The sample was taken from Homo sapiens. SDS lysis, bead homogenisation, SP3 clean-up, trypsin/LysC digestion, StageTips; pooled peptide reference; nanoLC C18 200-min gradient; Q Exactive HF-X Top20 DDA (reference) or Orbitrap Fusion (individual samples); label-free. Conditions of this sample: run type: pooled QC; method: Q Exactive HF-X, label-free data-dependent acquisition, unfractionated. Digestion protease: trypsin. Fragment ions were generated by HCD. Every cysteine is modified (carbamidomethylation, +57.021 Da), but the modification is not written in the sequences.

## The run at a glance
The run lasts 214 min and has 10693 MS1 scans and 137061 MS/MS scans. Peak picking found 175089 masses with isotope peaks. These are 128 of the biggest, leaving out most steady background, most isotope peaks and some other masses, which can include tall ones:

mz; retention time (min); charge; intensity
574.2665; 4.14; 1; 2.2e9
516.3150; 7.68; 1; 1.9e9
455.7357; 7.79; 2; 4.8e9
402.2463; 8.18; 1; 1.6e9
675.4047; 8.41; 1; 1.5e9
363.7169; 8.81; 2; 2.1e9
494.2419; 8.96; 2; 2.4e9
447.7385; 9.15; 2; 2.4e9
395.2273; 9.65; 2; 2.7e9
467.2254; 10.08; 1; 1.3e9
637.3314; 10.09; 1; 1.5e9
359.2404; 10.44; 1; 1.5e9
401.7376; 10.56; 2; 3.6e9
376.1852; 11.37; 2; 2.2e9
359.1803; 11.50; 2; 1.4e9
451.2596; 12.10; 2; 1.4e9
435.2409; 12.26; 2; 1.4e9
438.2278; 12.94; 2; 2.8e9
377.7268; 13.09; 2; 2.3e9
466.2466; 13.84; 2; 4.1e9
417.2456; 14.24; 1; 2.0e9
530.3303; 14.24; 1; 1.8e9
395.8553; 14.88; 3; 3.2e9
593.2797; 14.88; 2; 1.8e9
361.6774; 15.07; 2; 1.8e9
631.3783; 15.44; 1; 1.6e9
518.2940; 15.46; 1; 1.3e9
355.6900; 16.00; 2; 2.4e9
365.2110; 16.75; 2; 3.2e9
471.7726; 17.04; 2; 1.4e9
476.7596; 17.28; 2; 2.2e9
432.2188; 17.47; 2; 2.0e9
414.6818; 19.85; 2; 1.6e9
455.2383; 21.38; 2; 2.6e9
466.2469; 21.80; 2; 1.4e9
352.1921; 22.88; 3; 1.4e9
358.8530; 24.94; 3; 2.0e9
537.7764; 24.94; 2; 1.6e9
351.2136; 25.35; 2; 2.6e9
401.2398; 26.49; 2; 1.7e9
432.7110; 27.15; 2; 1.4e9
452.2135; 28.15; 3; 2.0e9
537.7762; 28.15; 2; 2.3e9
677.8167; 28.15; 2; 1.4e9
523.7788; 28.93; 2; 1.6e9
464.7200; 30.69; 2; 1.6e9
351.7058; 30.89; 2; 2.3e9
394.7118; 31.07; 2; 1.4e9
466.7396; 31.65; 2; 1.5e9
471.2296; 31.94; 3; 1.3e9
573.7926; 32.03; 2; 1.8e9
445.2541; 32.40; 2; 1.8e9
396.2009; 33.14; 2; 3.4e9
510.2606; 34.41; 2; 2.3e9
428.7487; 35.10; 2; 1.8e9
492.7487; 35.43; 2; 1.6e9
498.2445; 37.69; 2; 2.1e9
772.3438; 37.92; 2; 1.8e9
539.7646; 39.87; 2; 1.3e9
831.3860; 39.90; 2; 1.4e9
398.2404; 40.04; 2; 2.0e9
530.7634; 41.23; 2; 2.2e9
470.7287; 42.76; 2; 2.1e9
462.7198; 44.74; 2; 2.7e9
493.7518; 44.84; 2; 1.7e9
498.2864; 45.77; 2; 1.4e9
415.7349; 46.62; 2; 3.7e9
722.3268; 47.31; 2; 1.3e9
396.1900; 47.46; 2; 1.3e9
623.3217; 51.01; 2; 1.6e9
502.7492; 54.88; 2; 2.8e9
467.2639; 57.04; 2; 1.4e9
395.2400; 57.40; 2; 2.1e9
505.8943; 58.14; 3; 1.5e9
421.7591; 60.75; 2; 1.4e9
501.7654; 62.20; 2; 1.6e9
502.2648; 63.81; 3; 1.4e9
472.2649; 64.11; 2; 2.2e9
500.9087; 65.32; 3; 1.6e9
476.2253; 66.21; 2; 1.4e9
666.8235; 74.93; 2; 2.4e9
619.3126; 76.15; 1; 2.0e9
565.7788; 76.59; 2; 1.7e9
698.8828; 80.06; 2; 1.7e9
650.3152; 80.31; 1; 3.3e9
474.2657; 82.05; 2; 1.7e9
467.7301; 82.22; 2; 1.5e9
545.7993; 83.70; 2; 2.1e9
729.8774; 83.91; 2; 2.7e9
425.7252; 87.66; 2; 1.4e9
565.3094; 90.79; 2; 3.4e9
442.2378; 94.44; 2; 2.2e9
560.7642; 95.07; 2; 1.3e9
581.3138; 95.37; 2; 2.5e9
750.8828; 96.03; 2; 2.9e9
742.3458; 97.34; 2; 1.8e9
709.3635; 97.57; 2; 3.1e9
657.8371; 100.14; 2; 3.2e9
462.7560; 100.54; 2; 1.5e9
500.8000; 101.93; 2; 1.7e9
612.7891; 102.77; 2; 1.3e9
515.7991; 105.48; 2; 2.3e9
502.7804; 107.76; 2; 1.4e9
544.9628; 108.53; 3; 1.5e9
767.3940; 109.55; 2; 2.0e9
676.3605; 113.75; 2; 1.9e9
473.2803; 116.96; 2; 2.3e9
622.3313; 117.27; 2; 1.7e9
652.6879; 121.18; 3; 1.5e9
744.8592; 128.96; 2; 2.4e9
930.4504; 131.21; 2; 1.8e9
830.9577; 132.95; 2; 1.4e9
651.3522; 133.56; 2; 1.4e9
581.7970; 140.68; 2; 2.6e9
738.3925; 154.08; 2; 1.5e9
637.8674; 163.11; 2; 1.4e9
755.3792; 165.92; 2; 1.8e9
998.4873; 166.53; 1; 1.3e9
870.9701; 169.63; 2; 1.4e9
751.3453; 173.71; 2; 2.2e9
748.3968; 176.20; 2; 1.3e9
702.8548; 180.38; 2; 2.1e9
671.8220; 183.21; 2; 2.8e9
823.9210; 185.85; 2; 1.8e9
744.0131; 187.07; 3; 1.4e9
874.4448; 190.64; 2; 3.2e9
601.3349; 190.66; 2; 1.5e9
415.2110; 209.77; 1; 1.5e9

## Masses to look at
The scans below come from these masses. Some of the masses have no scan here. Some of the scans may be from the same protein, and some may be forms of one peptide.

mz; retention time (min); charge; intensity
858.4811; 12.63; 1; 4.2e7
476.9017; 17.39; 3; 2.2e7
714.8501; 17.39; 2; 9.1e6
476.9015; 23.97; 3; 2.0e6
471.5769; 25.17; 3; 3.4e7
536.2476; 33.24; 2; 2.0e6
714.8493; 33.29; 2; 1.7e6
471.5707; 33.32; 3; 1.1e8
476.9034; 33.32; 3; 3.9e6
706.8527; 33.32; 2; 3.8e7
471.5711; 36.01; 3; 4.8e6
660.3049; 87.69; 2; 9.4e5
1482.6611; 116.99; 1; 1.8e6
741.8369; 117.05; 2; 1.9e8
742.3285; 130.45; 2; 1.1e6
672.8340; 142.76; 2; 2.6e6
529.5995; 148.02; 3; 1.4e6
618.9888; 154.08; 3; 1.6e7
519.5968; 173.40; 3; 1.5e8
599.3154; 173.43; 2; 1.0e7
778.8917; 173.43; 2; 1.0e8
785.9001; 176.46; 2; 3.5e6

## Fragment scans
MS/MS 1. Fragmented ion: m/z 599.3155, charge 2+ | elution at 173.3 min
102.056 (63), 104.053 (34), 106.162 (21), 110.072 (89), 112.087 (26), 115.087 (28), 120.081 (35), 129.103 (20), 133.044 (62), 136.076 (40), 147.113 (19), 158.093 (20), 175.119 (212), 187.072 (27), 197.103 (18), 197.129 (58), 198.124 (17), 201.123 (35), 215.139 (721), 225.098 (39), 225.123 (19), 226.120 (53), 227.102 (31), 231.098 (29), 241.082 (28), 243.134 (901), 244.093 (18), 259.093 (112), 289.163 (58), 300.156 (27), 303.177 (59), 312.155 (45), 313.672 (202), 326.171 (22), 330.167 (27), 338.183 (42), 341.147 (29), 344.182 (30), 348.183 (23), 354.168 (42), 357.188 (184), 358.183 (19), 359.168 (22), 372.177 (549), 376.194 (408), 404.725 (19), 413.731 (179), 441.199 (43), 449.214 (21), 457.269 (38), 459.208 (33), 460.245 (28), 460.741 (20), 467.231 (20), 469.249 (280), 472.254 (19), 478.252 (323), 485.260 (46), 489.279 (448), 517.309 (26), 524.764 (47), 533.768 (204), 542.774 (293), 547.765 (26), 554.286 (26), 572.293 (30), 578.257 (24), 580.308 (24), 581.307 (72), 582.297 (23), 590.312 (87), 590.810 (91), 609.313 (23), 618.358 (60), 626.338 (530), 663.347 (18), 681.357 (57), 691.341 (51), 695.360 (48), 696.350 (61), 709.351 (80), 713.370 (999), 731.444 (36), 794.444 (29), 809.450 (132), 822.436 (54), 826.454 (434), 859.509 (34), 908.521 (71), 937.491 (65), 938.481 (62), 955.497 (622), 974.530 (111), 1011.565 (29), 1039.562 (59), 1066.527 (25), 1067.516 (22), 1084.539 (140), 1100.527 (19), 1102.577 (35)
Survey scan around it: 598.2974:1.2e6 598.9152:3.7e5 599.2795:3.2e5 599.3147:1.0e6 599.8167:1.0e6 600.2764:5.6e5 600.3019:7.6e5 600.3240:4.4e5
Peptide call: LEELSHLSNR
Posterior probability: 0.99
Ion assignments: y6 = 713.370, b2 = 243.134, a2 = 215.139, y8 = 955.497, b3 = 372.177, y5 = 626.338, y4 = 489.279, y7 = 826.454, y3 = 376.194, y8++ = 478.252, y9++ = 542.774, y8-H2O++ = 469.249, y1 = 175.119, y9-H2O++ = 533.768, y5++ = 313.672, y6++ = 357.188, y7++ = 413.731, y9 = 1084.539, internal-EE = 259.093, precursor-H2O++ 13C = 590.810, imm(H) = 110.072, precursor-H2O++ = 590.312, b6 = 709.351, y8-H2O = 937.491, imm(E) = 102.056, y2 = 289.163, a6 = 681.357, b7 = 822.436, b6-H2O = 691.341, y6-H2O = 695.360, b4 = 485.260, internal-ELS-H2O = 312.155, internal-LSH = 338.183, b3-H2O = 354.168, internal-SH = 225.098, a4 = 457.269, internal-LS = 201.123, internal-EELS = 459.208, b5 = 572.293, a3 = 344.182, a7 = 794.444, internal-EE-CO = 231.098, internal-EE-H2O = 241.082, internal-ELS = 330.167, imm(R-NH3) = 112.087, b5-H2O = 554.286, y9-H2O = 1066.527, y5-NH3 = 609.313, y6-H2O++ = 348.183, y3-NH3 = 359.168, y9-NH3 = 1067.516, y1-NH3 = 158.093, y3-H2O = 358.183, y4-NH3 = 472.254, b2-H2O = 225.123, y7-H2O++ = 404.725, internal-SH-CO = 197.103

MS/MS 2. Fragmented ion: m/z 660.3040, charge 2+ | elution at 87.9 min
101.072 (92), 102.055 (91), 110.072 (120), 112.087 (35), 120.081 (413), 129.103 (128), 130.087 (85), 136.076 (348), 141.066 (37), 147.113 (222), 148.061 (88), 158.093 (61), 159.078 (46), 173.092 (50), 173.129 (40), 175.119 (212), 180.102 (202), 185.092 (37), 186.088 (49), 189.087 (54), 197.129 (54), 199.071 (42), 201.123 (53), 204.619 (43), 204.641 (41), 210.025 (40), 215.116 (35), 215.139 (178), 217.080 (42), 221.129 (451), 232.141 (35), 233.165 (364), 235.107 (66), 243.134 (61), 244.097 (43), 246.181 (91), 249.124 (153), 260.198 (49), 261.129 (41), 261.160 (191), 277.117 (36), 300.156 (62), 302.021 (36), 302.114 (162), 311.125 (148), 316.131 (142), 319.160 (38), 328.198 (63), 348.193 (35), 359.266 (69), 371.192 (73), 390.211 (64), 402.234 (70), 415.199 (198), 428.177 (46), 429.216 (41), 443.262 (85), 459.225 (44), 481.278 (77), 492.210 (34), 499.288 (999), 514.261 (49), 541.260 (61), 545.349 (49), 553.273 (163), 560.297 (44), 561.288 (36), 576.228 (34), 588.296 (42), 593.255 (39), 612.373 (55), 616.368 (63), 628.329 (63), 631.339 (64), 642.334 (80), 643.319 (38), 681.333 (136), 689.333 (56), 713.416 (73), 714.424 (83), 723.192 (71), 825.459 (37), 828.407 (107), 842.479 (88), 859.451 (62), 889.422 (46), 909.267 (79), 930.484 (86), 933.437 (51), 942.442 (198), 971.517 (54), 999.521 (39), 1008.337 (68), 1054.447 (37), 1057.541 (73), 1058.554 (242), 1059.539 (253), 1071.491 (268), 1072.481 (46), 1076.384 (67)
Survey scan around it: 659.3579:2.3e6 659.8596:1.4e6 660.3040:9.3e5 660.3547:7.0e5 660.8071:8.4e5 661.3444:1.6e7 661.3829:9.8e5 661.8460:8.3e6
Peptide call: TFENFQYQSR
Posterior probability: 0.99
Ion assignments: a2 = 221.129, imm(F) = 120.081, imm(Y) = 136.076, y8 = 1071.491, y1 = 175.119, y7 = 942.442, y4 = 553.273, b2 = 249.124, y5 = 681.333, y6 = 828.407, imm(Q) = 101.072, imm(E) = 102.055, y3 = 390.211, y1-NH3 = 158.093, y8-NH3 = 1054.447, imm(R-NH3) = 112.087, b4 = 492.210

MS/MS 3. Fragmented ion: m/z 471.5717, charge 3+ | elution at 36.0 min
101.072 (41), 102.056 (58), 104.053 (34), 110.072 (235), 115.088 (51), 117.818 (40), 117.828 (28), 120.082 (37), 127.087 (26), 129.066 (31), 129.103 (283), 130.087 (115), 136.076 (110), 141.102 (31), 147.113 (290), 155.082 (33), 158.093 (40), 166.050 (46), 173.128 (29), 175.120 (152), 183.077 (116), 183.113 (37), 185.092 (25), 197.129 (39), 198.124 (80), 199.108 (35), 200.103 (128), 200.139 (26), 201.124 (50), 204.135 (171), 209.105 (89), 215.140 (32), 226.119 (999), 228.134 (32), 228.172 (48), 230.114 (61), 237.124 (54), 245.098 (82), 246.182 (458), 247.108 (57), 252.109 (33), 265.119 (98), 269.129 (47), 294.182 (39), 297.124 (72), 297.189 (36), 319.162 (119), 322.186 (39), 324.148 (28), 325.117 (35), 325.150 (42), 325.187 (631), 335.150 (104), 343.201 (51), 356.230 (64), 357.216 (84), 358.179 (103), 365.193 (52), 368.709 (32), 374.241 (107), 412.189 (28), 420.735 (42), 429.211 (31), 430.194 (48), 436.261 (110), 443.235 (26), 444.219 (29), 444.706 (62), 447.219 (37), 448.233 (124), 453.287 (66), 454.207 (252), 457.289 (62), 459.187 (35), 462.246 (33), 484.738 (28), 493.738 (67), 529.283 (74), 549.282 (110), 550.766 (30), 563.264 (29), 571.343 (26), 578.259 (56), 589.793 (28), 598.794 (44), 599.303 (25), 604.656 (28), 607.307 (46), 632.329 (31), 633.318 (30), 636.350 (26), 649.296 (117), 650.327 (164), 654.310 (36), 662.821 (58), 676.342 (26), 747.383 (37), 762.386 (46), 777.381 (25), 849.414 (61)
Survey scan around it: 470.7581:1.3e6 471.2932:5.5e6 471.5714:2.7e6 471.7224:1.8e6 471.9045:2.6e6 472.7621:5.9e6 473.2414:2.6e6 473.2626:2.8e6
Peptide call: AQINHSIAMQN[Deamidated]GK
Posterior probability: 0.99
Ion assignments: y1 = 147.113, y1-H2O = 129.103, imm(H) = 110.072, y2 = 204.135, b2 = 200.103, y3 = 319.162, y6 = 649.296, b2-NH3 = 183.077, y1-NH3 = 130.087, y9++ = 493.738, y8 = 849.414, y12-NH3++ = 662.821, y5 = 578.259, internal-INH = 365.193, y4-NH3 = 430.194, y11++ = 607.307, y7 = 762.386, y11-NH3++ = 598.794, y6++ = 325.150, imm(Q) = 101.072, b7-NH3 = 747.383, y4 = 447.219, imm(M) = 104.053, y4-H2O = 429.211, b6-H2O = 633.318, y10++ = 550.766, y9-H2O++ = 484.738

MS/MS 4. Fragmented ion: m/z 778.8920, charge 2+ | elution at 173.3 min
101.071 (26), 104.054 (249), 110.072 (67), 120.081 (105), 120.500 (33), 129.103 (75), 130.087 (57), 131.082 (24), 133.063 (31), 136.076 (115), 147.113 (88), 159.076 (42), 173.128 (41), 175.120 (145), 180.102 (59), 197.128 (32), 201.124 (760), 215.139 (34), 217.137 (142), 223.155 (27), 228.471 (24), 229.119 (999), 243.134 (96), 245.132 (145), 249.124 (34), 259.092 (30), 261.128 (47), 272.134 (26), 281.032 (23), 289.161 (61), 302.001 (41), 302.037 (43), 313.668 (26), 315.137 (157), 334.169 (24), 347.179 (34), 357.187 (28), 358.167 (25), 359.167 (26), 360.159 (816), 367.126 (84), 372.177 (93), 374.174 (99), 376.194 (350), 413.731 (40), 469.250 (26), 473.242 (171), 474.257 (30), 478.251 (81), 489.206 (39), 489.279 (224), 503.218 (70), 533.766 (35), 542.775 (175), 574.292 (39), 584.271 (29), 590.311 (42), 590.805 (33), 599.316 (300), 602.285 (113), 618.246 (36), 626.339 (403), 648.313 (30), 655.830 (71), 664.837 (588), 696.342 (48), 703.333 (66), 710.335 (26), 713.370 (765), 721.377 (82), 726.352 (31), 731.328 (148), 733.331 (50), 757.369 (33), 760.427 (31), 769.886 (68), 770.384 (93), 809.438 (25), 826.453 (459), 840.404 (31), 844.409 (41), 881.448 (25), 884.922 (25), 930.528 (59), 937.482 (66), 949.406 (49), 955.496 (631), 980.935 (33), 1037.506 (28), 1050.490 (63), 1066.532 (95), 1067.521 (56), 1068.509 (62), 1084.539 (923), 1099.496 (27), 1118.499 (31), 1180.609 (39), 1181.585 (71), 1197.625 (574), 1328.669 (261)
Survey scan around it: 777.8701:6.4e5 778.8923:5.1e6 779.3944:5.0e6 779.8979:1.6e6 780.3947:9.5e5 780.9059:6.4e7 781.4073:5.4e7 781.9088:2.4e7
Against scan 1, this peptide measures about 359.15 Da heavier. The two peak together, so the shorter may have broken off the longer in the ion source. The peaks in common include that scan's y6, y6++, y7, y7++, y8, y8++, y9 and y9++. Shifted by that mass: scan 1's b2 to 602.285 (b5 here), b3 to 731.328 (b6 here), b4 to 844.409 (b7 here), b6 to 1068.509 (b9 here), b7 to 1181.585 (b10 here).
Peptide call: DIMLEELSHLSNR
Posterior probability: 0.99
Ion assignments: b2 = 229.119, y9 = 1084.539, b3 = 360.159, y6 = 713.370, a2 = 201.124, y8 = 955.496, y11++ = 664.837, y10 = 1197.625, y7 = 826.453, y5 = 626.339, y3 = 376.194, y10++ = 599.316, y11 = 1328.669, imm(M) = 104.054, y4 = 489.279, y9++ = 542.775, b4 = 473.242, b6 = 731.328, internal-IM = 245.132, y1 = 175.120, internal-IM-CO = 217.137, b5 = 602.285, internal-MLE = 374.174, internal-LE = 243.134, y9-H2O = 1066.532, internal-LEE = 372.177, precursor-NH3++ = 770.384, y12++ = 721.377, y8++ = 478.251, y11-H2O++ = 655.830, b10 = 1181.585, internal-MLEE = 503.218, precursor-H2O++ = 769.886, imm(H) = 110.072, a6 = 703.333, y8-H2O = 937.482, b9-H2O = 1050.490, b9 = 1068.509, y2 = 289.161, y9-NH3 = 1067.521, y6-NH3 = 696.342, y10-H2O++ = 590.311, b7 = 844.409, y7++ = 413.731, a5 = 574.292, y10-NH3 = 1180.609, y9-H2O++ = 533.766, internal-LE-CO = 215.139, y10-NH3++ = 590.805, internal-EE = 259.092, b5-H2O = 584.271, y6++ = 357.187, y2-NH3 = 272.134, y3-NH3 = 359.167, y8-H2O++ = 469.250

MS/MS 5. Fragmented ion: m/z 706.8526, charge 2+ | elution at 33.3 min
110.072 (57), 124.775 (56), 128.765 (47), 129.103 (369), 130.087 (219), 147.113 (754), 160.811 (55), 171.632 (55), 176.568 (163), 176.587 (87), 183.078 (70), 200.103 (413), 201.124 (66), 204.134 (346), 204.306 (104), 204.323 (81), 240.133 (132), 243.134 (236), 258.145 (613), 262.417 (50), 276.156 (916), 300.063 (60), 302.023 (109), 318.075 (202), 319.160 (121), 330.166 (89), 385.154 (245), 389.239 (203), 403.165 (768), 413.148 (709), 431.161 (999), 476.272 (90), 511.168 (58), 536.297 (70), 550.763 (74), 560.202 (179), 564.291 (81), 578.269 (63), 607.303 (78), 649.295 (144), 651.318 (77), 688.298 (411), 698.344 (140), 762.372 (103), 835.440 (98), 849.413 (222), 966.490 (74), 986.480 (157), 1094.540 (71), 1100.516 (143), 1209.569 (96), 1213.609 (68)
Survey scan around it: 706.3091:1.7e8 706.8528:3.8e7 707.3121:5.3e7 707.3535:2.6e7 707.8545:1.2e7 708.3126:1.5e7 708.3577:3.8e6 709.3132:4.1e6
The same neutral mass as scan 3, in a different charge state, but 3 min earlier. The peaks in common include that scan's y2, y3, y5, y6, y7, y8, y10++ and y11++.
Peptide call: AQINHSIAMQN[Deamidated]GK
Posterior probability: 0.99
Ion assignments: y1 = 147.113, b2 = 200.103, y1-H2O = 129.103, y2 = 204.134, y8 = 849.413, y1-NH3 = 130.087, y9 = 986.480, y6 = 649.295, y10 = 1100.516, precursor-NH3++ = 698.344, y3 = 319.160, y7 = 762.372, b8 = 835.440, b11 = 1209.569, b5 = 564.291, y11++ = 607.303, b6 = 651.318, b9 = 966.490, y10++ = 550.763, b10 = 1094.540, a5 = 536.297, b2-NH3 = 183.078, y11 = 1213.609, y5 = 578.269, imm(H) = 110.072

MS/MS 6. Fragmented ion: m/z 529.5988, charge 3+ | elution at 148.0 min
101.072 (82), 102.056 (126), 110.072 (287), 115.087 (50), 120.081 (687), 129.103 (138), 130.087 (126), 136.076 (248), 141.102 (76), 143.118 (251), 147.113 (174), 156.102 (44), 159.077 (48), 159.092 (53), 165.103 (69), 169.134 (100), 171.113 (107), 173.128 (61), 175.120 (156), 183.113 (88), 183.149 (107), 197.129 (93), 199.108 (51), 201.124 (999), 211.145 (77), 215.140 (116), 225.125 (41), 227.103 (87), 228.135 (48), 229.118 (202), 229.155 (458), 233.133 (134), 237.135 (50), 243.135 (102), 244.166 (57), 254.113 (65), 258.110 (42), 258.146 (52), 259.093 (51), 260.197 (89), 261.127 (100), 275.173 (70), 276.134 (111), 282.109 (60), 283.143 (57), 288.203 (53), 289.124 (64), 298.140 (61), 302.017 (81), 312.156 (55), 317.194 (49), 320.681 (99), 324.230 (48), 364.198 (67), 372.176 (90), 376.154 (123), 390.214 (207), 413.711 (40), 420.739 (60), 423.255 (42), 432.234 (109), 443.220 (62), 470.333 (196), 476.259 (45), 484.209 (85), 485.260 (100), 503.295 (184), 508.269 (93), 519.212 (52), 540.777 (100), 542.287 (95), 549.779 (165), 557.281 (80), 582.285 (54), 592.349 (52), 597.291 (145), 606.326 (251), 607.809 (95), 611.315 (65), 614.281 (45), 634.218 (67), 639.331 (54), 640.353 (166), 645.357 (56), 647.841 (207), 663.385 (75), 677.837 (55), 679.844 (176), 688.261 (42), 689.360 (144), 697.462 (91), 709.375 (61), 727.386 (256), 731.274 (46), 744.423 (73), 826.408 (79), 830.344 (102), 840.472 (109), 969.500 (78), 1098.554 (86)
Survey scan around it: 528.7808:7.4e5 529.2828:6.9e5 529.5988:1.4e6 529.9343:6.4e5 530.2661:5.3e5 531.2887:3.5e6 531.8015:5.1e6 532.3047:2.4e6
Peptide call: DIM[Oxidation]LEELSHLSNR[Methyl]
Posterior probability: 0.35
Ion assignments: a2 = 201.124, imm(H) = 110.072, y6 = 727.386, y10++ = 606.326, y3 = 390.214, y11-CH4SO++ = 647.841, b2 = 229.118, y4 = 503.295, y11++ = 679.844, y5 = 640.353, y9++ = 549.779, imm(E) = 102.056, b3 = 376.154, y7 = 840.472, y8++ = 485.260, y9-H2O++ = 540.777, y5++ = 320.681, precursor-CH4SO+++ = 508.269, internal-LEE = 372.176, y9 = 1098.554, y8 = 969.500, y6++ = 364.198, y6-H2O = 709.375, y7++ = 420.739, b3-CH4SO = 312.156, internal-M[Oxidation]LEE = 519.212, y8-H2O++ = 476.259

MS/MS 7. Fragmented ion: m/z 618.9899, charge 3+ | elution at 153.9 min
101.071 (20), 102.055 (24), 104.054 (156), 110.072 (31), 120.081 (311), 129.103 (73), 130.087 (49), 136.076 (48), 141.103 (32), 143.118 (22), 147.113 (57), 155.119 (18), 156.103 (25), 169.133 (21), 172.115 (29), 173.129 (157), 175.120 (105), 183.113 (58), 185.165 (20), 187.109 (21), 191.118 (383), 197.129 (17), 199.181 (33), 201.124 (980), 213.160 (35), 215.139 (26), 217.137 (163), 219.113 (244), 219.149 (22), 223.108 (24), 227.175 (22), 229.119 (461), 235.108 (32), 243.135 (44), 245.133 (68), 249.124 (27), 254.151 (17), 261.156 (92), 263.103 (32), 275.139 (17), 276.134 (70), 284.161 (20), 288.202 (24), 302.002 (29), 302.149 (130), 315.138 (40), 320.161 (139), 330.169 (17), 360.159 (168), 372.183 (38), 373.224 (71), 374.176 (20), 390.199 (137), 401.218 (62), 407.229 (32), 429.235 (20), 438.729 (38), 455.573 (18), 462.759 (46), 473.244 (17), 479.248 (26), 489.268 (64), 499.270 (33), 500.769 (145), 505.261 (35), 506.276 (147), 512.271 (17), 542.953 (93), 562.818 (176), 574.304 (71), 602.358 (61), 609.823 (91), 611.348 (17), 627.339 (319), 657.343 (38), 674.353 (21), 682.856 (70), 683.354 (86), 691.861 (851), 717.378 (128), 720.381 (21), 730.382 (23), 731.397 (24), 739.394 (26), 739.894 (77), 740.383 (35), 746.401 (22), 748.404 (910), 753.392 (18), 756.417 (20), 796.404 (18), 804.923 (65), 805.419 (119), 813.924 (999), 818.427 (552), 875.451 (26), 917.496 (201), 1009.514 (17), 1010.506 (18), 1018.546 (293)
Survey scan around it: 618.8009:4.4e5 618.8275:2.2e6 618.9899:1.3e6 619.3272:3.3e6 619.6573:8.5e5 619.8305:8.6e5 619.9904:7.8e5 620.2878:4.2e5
Relative to scan 4, the neutral mass is about 298.18 Da heavier. Recurring here: that scan's b2, b3, b4 and y1. Moved by the same mass, divided by the ion's charge: that scan's y6++ to 506.276 (y9++ here), y7++ to 562.818 (y10++ here), y8++ to 627.339 (y11++ here), y9++ to 691.861 (y12++ here), y10++ to 748.404 (y13++ here).
Peptide call: DIMLEELSHLSNR[Methyl]GAR
Posterior probability: 0.80
Ion assignments: y14++ = 813.924, a2 = 201.124, y13++ = 748.404, y12++ = 691.861, b2 = 229.119, y11++ = 627.339, y10++ = 562.818, b3 = 360.159, internal-IM-CO = 217.137, imm(M) = 104.054, y9++ = 506.276, y14-H2O++ 13C = 805.419, y1 = 175.120, y14+++ = 542.953, y12-NH3++ = 683.354, y13-NH3++ = 739.894, y12-H2O++ = 682.856, internal-IM = 245.133, y14-H2O++ = 804.923, y8++ = 462.759, internal-LE = 243.135, y6-NH3 = 657.343, y13+++ = 499.270, imm(H) = 110.072, y13-H2O++ = 739.394, internal-LE-CO = 215.139, imm(E) = 102.055, internal-MLE = 374.176, b14-H2O++ = 796.404, internal-ELS = 330.169, b4 = 473.244

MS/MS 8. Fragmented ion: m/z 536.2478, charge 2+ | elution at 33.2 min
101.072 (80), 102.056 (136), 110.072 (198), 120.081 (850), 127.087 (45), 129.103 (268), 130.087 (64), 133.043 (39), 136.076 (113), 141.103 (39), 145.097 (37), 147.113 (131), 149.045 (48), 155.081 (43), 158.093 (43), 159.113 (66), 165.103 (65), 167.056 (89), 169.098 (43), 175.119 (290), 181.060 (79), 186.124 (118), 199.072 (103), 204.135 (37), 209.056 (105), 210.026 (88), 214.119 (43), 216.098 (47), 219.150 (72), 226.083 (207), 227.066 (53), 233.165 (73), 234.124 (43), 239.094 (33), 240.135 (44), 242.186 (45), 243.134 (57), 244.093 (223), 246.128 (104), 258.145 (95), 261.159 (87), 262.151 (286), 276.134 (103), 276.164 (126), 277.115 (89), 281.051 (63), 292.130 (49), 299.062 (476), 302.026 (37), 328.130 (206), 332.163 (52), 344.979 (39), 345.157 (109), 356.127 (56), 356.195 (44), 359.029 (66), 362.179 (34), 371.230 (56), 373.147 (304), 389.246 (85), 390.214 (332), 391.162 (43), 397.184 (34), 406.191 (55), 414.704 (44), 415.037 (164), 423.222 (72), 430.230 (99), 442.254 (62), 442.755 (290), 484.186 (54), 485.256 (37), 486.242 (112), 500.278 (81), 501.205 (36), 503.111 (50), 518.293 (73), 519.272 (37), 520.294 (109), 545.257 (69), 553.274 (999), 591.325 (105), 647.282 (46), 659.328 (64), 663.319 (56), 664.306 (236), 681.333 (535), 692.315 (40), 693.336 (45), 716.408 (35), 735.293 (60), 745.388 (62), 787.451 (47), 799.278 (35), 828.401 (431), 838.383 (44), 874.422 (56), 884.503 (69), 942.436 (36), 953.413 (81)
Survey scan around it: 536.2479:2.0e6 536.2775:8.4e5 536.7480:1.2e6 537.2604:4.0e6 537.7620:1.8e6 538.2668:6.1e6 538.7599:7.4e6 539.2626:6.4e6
Relative to scan 2, the neutral mass is about 248.11 Da lighter. The peaks in common include that scan's y1, y3, y4, y5, y6 and y7. Shifted by that mass: scan 2's b4 to 244.093 (b2 here).
Peptide call: ENFQYQSR
Posterior probability: 0.99
Ion assignments: y4 = 553.274, imm(F) = 120.081, y5 = 681.333, y6 = 828.401, y3 = 390.214, b3-H2O = 373.147, y1 = 175.119, y2 = 262.151, y5-NH3 = 664.306, b2 = 244.093, b2-H2O = 226.083, a1 = 102.056, imm(Y) = 136.076, internal-FQ = 276.134, imm(Q) = 101.072, y5-H2O = 663.319, y6-NH3++ = 406.191, b2-NH3 = 227.066, y5-H2O++ = 332.163, internal-QY = 292.130, a2 = 216.098, y6++ = 414.704, b3 = 391.162, y1-NH3 = 158.093, b4-H2O = 501.205, y7 = 942.436

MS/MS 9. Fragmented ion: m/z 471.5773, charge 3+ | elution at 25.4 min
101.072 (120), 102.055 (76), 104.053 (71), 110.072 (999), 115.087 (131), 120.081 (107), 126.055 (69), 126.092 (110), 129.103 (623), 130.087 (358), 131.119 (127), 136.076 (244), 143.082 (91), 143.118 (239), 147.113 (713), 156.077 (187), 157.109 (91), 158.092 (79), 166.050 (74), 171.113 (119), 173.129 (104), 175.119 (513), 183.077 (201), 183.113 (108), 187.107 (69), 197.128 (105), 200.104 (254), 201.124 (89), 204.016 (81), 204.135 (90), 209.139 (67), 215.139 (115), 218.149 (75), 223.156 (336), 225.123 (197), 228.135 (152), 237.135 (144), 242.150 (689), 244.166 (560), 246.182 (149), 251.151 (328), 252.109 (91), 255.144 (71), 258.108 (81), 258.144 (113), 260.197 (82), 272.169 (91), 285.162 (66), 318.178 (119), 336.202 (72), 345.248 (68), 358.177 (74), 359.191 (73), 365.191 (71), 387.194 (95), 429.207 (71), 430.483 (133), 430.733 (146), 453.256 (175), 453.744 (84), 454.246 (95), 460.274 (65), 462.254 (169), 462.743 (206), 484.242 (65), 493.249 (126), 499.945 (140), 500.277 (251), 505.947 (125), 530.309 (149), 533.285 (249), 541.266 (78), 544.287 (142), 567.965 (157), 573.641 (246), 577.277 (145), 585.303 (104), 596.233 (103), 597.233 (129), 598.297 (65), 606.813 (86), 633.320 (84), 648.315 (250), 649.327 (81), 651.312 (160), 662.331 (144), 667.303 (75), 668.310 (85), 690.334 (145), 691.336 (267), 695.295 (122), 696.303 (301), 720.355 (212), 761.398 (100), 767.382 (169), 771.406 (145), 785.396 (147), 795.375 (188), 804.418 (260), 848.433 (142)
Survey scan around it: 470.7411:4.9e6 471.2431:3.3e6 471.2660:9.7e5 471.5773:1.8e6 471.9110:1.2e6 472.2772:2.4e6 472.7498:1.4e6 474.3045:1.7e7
Peptide call: AQINHSIAMQNGK isolated at M+1
Posterior probability: 0.99
Ion assignments: imm(H) = 110.072, y1 = 147.113, y1-H2O = 129.103, y1-NH3 = 130.087, b2 = 200.104, y6 = 648.315, b2-NH3 = 183.077, y5 = 577.277, y12-NH3++ = 662.331, y8 = 848.433, y9++ = 493.249, imm(Q) = 101.072, y3 = 318.178, y7 = 761.398, y2 = 204.135, y11++ = 606.813, y10-H2O++ = 541.266, y4-NH3 = 429.207, internal-INH = 365.191, imm(M) = 104.053, y2-NH3 = 187.107, y11-NH3++ = 598.297, y9-H2O++ = 484.242

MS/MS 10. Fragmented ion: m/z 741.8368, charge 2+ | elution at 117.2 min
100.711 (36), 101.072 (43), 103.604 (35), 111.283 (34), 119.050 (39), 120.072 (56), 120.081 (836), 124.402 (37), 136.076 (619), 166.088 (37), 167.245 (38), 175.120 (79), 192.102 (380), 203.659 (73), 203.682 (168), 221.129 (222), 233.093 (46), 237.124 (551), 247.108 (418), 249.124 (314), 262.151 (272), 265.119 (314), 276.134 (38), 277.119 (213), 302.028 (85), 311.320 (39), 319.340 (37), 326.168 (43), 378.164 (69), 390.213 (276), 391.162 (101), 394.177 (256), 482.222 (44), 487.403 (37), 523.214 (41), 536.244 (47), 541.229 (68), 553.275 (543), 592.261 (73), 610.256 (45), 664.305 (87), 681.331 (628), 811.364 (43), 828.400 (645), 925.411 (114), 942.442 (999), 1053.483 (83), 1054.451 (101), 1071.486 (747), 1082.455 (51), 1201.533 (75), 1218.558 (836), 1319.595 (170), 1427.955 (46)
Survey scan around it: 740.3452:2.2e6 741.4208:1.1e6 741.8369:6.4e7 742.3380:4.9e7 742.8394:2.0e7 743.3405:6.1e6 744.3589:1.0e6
Compared with scan 2, this peptide measures about 163.07 Da heavier. The peaks in common include that scan's y1, y3, y4, y5, y6, y7 and y8.
Peptide call: YTFENFQYQSR
Posterior probability: 0.99
Ion assignments: y7 = 942.442, imm(F) = 120.081, y9 = 1218.558, y8 = 1071.486, y6 = 828.400, y5 = 681.331, imm(Y) = 136.076, a2 = 237.124, y4 = 553.275, b2-H2O = 247.108, internal-TF = 249.124, b2 = 265.119, y3 = 390.213, y2 = 262.151, b3-H2O = 394.177, internal-TF-CO = 221.129, internal-FE = 277.119, y10 = 1319.595, y7-NH3 = 925.411, y8-NH3 = 1054.451, internal-FEN = 391.162, y5-NH3 = 664.305, y8-H2O = 1053.483, y1 = 175.120, y9-NH3 = 1201.533, internal-TFE = 378.164, b4 = 541.229, y8++ = 536.244, y6-NH3 = 811.364, imm(Q) = 101.072, b4-H2O = 523.214, internal-FQ = 276.134

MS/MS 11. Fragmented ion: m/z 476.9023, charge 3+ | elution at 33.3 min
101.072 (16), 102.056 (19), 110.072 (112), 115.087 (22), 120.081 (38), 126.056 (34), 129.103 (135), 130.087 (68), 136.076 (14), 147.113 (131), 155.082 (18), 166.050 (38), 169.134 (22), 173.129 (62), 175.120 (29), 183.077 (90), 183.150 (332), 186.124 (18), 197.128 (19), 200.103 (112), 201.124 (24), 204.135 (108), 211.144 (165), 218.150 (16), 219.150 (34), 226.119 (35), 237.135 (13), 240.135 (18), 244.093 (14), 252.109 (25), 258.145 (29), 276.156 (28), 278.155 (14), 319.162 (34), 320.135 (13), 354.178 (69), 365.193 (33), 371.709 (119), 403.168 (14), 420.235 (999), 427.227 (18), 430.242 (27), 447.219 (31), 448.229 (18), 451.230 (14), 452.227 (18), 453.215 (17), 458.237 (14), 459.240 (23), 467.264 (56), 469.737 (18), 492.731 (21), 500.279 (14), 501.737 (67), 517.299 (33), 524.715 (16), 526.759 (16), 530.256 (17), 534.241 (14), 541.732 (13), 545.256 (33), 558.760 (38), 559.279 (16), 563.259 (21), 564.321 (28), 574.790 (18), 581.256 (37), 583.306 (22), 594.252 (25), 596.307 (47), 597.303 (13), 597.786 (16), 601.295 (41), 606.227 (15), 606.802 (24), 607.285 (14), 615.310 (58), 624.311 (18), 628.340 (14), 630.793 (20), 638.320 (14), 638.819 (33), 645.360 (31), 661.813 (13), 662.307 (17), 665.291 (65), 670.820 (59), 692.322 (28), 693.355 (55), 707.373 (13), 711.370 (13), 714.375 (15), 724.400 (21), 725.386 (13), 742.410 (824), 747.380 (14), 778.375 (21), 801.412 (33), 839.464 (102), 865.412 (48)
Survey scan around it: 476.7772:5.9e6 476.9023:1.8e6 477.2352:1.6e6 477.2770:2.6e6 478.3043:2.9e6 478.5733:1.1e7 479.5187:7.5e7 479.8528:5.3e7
Against scan 3, the neutral mass is about 15.99 Da heavier. Shared peaks include scan 3's b2, y1, y2, y3 and y4. Moved by the same mass, divided by the ion's charge: scan 3's y5 to 594.252, y6 to 665.291, y7 to 778.375, y8 to 865.412, y9++ to 501.737.
Peptide call: AQINHSIAM[Oxidation]QN[Deamidated]GK
Posterior probability: 0.99
Ion assignments: y1-H2O = 129.103, y1 = 147.113, imm(H) = 110.072, b2 = 200.103, y2 = 204.135, b2-NH3 = 183.077, y1-NH3 = 130.087, y9++ = 501.737, y6 = 665.291, y12-NH3++ = 670.820, y11++ = 615.310, y8 = 865.412, y6-CH4SO = 601.295, y10++ = 558.760, y3 = 319.162, internal-INH = 365.193, y8-CH4SO = 801.412, y4 = 447.219, y5 = 594.252, y11-CH4SO++ = 583.306, y9-H2O++ = 492.731, y7 = 778.375, y2-H2O = 186.124, b4 = 427.227, y9-CH4SO++ = 469.737, internal-INHS = 452.227, y5-CH4SO = 530.256, imm(Q) = 101.072, y10-CH4SO++ = 526.759, y7-CH4SO = 714.375, b7-NH3 = 747.380

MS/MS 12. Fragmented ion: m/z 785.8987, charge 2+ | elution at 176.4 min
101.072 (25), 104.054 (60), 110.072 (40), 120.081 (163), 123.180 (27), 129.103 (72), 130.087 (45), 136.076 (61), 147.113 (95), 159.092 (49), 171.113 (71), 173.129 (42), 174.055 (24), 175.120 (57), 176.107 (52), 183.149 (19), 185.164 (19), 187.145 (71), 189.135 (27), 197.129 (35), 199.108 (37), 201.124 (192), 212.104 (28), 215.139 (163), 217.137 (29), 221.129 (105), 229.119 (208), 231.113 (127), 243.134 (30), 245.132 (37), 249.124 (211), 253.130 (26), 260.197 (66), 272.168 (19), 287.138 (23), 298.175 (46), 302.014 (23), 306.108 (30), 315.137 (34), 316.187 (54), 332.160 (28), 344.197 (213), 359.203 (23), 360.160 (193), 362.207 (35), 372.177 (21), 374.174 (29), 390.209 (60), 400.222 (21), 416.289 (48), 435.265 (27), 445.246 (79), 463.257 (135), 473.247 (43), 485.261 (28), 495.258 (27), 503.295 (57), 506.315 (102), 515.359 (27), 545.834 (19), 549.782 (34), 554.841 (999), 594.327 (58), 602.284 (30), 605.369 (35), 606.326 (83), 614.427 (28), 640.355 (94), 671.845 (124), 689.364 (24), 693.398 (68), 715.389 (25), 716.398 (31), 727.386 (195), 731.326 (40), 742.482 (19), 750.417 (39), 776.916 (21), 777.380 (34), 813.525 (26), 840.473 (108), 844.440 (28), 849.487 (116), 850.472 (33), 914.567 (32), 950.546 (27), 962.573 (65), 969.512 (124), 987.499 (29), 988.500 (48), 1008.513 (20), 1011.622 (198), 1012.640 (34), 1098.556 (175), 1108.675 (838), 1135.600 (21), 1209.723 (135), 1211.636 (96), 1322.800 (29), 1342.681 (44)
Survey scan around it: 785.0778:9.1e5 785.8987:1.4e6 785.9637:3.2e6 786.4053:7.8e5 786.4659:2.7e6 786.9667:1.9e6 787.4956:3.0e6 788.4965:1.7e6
Against scan 4, this peptide measures about 14.01 Da heavier. Shared peaks include that scan's b2, b3, b4, b5 and b6. Shifted by that mass: scan 4's y1 to 189.135, y3 to 390.209, y4 to 503.295, y5 to 640.355, y6 to 727.386.
Peptide call: DIMLEELSHLSNR[Methyl]
Posterior probability: 0.80
Ion assignments: b2 = 229.119, y6 = 727.386, b3 = 360.160, a2 = 201.124, y9 = 1098.556, y8 = 969.512, y11++ = 671.845, y7 = 840.473, y10 = 1211.636, y5 = 640.355, y10++ = 606.326, a4 = 445.246, y3 = 390.209, imm(M) = 104.054, y4 = 503.295, y11 = 1342.681, b4 = 473.247, b6 = 731.326, imm(H) = 110.072, precursor-NH3++ = 777.380, y9++ = 549.782, b5 = 602.284, internal-MLE = 374.174, a3 = 332.160, y8++ = 485.261, y1 = 189.135, internal-LEE = 372.177

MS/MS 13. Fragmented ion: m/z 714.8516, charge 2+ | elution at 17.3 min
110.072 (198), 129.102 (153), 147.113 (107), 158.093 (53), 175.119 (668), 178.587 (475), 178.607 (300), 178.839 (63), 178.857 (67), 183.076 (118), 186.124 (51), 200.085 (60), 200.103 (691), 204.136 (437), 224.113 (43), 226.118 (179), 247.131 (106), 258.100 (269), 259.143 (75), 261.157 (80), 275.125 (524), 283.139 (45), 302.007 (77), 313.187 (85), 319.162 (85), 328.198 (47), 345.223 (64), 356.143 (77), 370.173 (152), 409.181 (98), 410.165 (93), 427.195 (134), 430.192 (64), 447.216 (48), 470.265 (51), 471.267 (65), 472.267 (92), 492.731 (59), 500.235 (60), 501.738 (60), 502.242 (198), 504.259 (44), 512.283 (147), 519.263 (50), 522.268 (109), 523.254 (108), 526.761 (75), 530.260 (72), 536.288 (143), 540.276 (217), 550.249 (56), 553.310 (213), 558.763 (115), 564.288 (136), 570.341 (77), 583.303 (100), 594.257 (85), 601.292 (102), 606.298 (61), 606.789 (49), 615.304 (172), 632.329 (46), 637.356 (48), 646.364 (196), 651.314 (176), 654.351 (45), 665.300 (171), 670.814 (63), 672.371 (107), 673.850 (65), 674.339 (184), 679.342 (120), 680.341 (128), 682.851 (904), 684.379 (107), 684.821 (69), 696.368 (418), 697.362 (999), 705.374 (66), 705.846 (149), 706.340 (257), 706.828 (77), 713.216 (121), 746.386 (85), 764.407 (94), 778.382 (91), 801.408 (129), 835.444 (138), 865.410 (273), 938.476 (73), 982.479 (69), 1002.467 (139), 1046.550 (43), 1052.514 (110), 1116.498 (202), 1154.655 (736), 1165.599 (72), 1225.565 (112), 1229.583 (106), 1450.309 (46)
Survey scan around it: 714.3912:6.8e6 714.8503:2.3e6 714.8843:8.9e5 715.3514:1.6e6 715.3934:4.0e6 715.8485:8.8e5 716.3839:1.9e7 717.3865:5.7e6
The same neutral mass as scan 11, in a different charge state, but 16 min earlier. Recurring here: scan 11's y4, y5, y6, y7, y8, y9++, y10++ and y11++.
Peptide call: AQINHSIAM[Oxidation]QN[Deamidated]GK
Posterior probability: 0.99
Ion assignments: precursor-CH4SO++ = 682.851, b2 = 200.103, y2 = 204.136, y8 = 865.410, precursor-NH3++ = 706.340, y10 = 1116.498, imm(H) = 110.072, b6 = 651.314, y11++ = 615.304, y6 = 665.300, y1-H2O = 129.102, precursor-H2O++ = 705.846, y9 = 1002.467, b8 = 835.444, b5 = 564.288, y8-CH4SO = 801.408, y12++ = 679.342, b2-NH3 = 183.076, y10++ = 558.763, b11 = 1225.565, y10-CH4SO = 1052.514, y1 = 147.113, y11 = 1229.583, y6-CH4SO = 601.292, y11-CH4SO++ = 583.303, b7 = 764.407, y7 = 778.382, y3 = 319.162, b3 = 313.187, y5 = 594.257, b7-H2O = 746.386, y10-CH4SO++ = 526.761, y9-CH4SO = 938.476, y11-CH4SO = 1165.599, y5-CH4SO = 530.260, b9 = 982.479, y4-NH3 = 430.192, y12-NH3++ = 670.814, y11-H2O++ = 606.298, y9++ = 501.738, y9-H2O++ = 492.731, y10-NH3++ = 550.249, y2-H2O = 186.124, y11-NH3++ = 606.789, y4 = 447.216

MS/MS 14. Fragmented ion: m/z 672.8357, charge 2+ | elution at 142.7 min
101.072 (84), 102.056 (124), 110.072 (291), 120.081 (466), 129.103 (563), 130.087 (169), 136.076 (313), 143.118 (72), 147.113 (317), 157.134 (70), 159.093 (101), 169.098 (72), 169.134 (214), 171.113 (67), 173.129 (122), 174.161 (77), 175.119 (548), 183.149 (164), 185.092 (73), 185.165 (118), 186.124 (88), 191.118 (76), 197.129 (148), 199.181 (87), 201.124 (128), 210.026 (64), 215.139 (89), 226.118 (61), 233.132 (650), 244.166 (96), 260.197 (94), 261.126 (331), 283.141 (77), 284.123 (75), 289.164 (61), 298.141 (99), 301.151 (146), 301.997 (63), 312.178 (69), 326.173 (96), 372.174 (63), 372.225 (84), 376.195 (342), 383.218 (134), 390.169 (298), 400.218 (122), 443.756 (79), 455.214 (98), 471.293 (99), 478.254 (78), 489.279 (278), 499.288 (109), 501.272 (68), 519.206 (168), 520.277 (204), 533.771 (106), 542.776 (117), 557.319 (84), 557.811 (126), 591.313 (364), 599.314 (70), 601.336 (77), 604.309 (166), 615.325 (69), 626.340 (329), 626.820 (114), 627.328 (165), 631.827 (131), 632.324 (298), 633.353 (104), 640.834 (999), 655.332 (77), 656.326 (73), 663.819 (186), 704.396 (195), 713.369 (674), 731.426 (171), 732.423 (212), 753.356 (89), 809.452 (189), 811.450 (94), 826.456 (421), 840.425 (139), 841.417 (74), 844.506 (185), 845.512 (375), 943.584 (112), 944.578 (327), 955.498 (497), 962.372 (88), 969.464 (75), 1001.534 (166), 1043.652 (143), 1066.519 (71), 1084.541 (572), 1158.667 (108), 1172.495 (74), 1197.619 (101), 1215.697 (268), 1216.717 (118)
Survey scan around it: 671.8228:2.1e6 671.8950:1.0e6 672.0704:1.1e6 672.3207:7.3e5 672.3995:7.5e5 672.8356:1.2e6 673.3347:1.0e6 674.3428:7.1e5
Against scan 1, this peptide measures about 147.04 Da heavier. Shared peaks include scan 1's y4, y5, y6, y7, y8, y8++, y9 and y9++. Moved by the same mass: that scan's b2 to 390.169 (b3 here), b3 to 519.206 (b4 here), b7 to 969.464 (b8 here).
Peptide call: M[Oxidation]LEELSHLSNR
Posterior probability: 0.99
Ion assignments: precursor-CH4SO++ = 640.834, y6 = 713.369, a2 = 233.132, y9 = 1084.541, y1 = 175.119, y8 = 955.498, y7 = 826.456, y3 = 376.195, b2 = 261.126, y5 = 626.340, b3 = 390.169, imm(H) = 110.072, y4 = 489.279, precursor-H2O++ = 663.819, b4 = 519.206, b2-CH4SO = 197.129, imm(E) = 102.056, y9++ = 542.776, y9-H2O++ = 533.771, y10 = 1197.619, b4-CH4SO = 455.214, b3-CH4SO = 326.173, y8++ = 478.254, b6-CH4SO = 655.332, b8 = 969.464, y9-H2O = 1066.519, y10++ = 599.314, internal-LEE = 372.174, y2 = 289.164

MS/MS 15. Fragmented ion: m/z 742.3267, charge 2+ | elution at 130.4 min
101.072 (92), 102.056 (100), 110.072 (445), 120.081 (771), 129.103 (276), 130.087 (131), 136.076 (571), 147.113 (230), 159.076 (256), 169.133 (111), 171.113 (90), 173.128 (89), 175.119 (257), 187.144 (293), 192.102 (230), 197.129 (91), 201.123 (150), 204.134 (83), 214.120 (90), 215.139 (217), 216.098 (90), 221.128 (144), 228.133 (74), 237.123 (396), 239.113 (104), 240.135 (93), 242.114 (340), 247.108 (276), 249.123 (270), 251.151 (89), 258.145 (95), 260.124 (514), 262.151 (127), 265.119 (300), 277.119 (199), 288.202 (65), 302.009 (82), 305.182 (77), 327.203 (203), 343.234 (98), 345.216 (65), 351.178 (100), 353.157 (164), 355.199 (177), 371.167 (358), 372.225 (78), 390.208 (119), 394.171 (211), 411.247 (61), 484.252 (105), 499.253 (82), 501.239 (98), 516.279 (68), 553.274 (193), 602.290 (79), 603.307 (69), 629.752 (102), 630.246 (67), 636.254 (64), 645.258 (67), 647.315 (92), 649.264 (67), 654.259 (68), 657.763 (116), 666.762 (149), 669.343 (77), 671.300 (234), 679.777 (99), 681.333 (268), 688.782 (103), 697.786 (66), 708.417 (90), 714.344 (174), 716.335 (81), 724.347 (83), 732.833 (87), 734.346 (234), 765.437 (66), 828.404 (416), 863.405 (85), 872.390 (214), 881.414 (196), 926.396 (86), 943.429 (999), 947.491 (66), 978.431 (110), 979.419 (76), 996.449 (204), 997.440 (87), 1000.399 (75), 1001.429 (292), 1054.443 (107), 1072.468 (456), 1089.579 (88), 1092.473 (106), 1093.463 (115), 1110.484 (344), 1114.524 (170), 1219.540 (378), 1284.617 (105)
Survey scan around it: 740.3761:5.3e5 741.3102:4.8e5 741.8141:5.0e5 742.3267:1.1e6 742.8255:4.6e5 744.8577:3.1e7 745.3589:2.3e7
Compared with scan 10, this peptide measures about 0.98 Da heavier. The peaks in common include scan 10's b2, y1, y2, y3, y4, y5 and y6. Shifted by that mass: that scan's y7 to 943.429, y8 to 1072.468, y9 to 1219.540.
Peptide call: YTFEN[Deamidated]FQYQSR
Posterior probability: 0.99
Ion assignments: y7 = 943.429, imm(F) = 120.081, imm(Y) = 136.076, y8 = 1072.468, y6 = 828.404, a2 = 237.123, y9 = 1219.540, b2 = 265.119, b2-H2O = 247.108, y5 = 681.333, y1 = 175.119, y4 = 553.274, y2 = 262.151, y3 = 390.208, imm(E) = 102.056, imm(Q) = 101.072, y7-NH3 = 926.396

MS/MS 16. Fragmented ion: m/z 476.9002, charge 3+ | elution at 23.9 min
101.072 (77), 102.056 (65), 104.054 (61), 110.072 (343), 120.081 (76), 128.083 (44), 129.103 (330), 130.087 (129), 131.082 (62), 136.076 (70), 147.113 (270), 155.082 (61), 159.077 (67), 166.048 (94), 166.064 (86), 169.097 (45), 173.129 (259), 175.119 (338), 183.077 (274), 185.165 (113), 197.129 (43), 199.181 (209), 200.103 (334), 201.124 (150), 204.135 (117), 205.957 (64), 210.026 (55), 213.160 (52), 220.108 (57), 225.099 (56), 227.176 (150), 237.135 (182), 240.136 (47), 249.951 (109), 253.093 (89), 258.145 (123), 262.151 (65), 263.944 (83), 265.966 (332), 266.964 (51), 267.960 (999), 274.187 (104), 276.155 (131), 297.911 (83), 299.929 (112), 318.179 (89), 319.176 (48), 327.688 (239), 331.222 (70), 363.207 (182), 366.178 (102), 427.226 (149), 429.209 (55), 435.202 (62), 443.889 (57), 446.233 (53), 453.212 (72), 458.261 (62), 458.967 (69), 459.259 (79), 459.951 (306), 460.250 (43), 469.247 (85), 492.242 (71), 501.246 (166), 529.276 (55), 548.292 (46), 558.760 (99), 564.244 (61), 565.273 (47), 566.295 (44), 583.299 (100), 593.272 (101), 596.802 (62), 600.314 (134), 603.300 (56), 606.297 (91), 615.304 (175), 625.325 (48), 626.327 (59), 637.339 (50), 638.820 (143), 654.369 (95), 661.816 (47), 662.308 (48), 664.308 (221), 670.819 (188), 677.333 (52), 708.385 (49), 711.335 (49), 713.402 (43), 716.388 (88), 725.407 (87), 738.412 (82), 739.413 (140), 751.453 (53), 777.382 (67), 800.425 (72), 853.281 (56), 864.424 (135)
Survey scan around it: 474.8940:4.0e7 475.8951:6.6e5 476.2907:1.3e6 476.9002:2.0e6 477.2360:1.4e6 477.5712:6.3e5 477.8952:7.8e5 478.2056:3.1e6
Same precursor as scan 11, but 9 min earlier. A modification may sit on another residue here, which would move the fragments between the two sites. Recurring here: that scan's b2, y1, y2, y10++ and y11++.
Peptide call: AQIN[Deamidated]HSIAM[Oxidation]QNGK
Posterior probability: 0.99
Ion assignments: imm(H) = 110.072, b2 = 200.103, y1-H2O = 129.103, b2-NH3 = 183.077, y1 = 147.113, y6 = 664.308, y12-NH3++ = 670.819, y11++ = 615.304, y9++ = 501.246, y8 = 864.424, y6-CH4SO = 600.314, y1-NH3 = 130.087, y2 = 204.135, internal-IN[Deamidated]H = 366.178, y5 = 593.272, y11-CH4SO++ = 583.299, y10++ = 558.760, y11-H2O++ = 606.297, y3 = 318.179, y9-CH4SO++ = 469.247, imm(Q) = 101.072, internal-IN[Deamidated]HS = 453.212, y8-CH4SO = 800.425, imm(M) = 104.054, y5-CH4SO = 529.276, y4-NH3 = 429.209, y4 = 446.233, b5 = 565.273

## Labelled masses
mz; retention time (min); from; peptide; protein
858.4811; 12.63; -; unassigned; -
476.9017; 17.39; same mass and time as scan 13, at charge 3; AQINHSIAM[Oxidation]QN[Deamidated]GK; MYOZ2
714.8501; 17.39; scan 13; AQINHSIAM[Oxidation]QN[Deamidated]GK; MYOZ2
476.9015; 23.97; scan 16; AQIN[Deamidated]HSIAM[Oxidation]QNGK; MYOZ2
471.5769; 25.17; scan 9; AQINHSIAMQNGK isolated at M+1; MYOZ2
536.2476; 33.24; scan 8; ENFQYQSR; MYOZ2
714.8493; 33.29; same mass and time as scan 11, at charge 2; AQINHSIAM[Oxidation]QN[Deamidated]GK; MYOZ2
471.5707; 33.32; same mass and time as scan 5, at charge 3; AQINHSIAMQN[Deamidated]GK; MYOZ2
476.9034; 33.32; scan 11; AQINHSIAM[Oxidation]QN[Deamidated]GK; MYOZ2
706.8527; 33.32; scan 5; AQINHSIAMQN[Deamidated]GK; MYOZ2
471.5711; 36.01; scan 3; AQINHSIAMQN[Deamidated]GK; MYOZ2
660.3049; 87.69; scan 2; TFENFQYQSR; MYOZ2
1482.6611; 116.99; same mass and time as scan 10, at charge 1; YTFENFQYQSR; MYOZ2
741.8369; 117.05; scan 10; YTFENFQYQSR; MYOZ2
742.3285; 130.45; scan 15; YTFEN[Deamidated]FQYQSR; MYOZ2
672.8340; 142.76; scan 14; M[Oxidation]LEELSHLSNR; MYOZ2
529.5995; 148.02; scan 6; DIM[Oxidation]LEELSHLSNR[Methyl] (only a guess); MYOZ2, if the peptide is right
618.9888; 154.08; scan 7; DIMLEELSHLSNR[Methyl]GAR (uncertain); MYOZ2, if the peptide is right
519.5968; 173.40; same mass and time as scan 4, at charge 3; DIMLEELSHLSNR; MYOZ2
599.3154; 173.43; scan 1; LEELSHLSNR; MYOZ2
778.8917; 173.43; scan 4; DIMLEELSHLSNR; MYOZ2
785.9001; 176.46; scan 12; DIMLEELSHLSNR[Methyl] (uncertain); MYOZ2, if the peptide is right

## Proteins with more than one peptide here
- Scans 1, 2, 3, 4, 5, 8, 9, 10, 11, 13, 14, 15 and 16: 7 peptides of Myozenin-2 (MYOZ2, Q9NPC6). These scans cover residues 41-53 and 68-91 of its 264 residues. Scans 6, 7 and 12 may belong here too.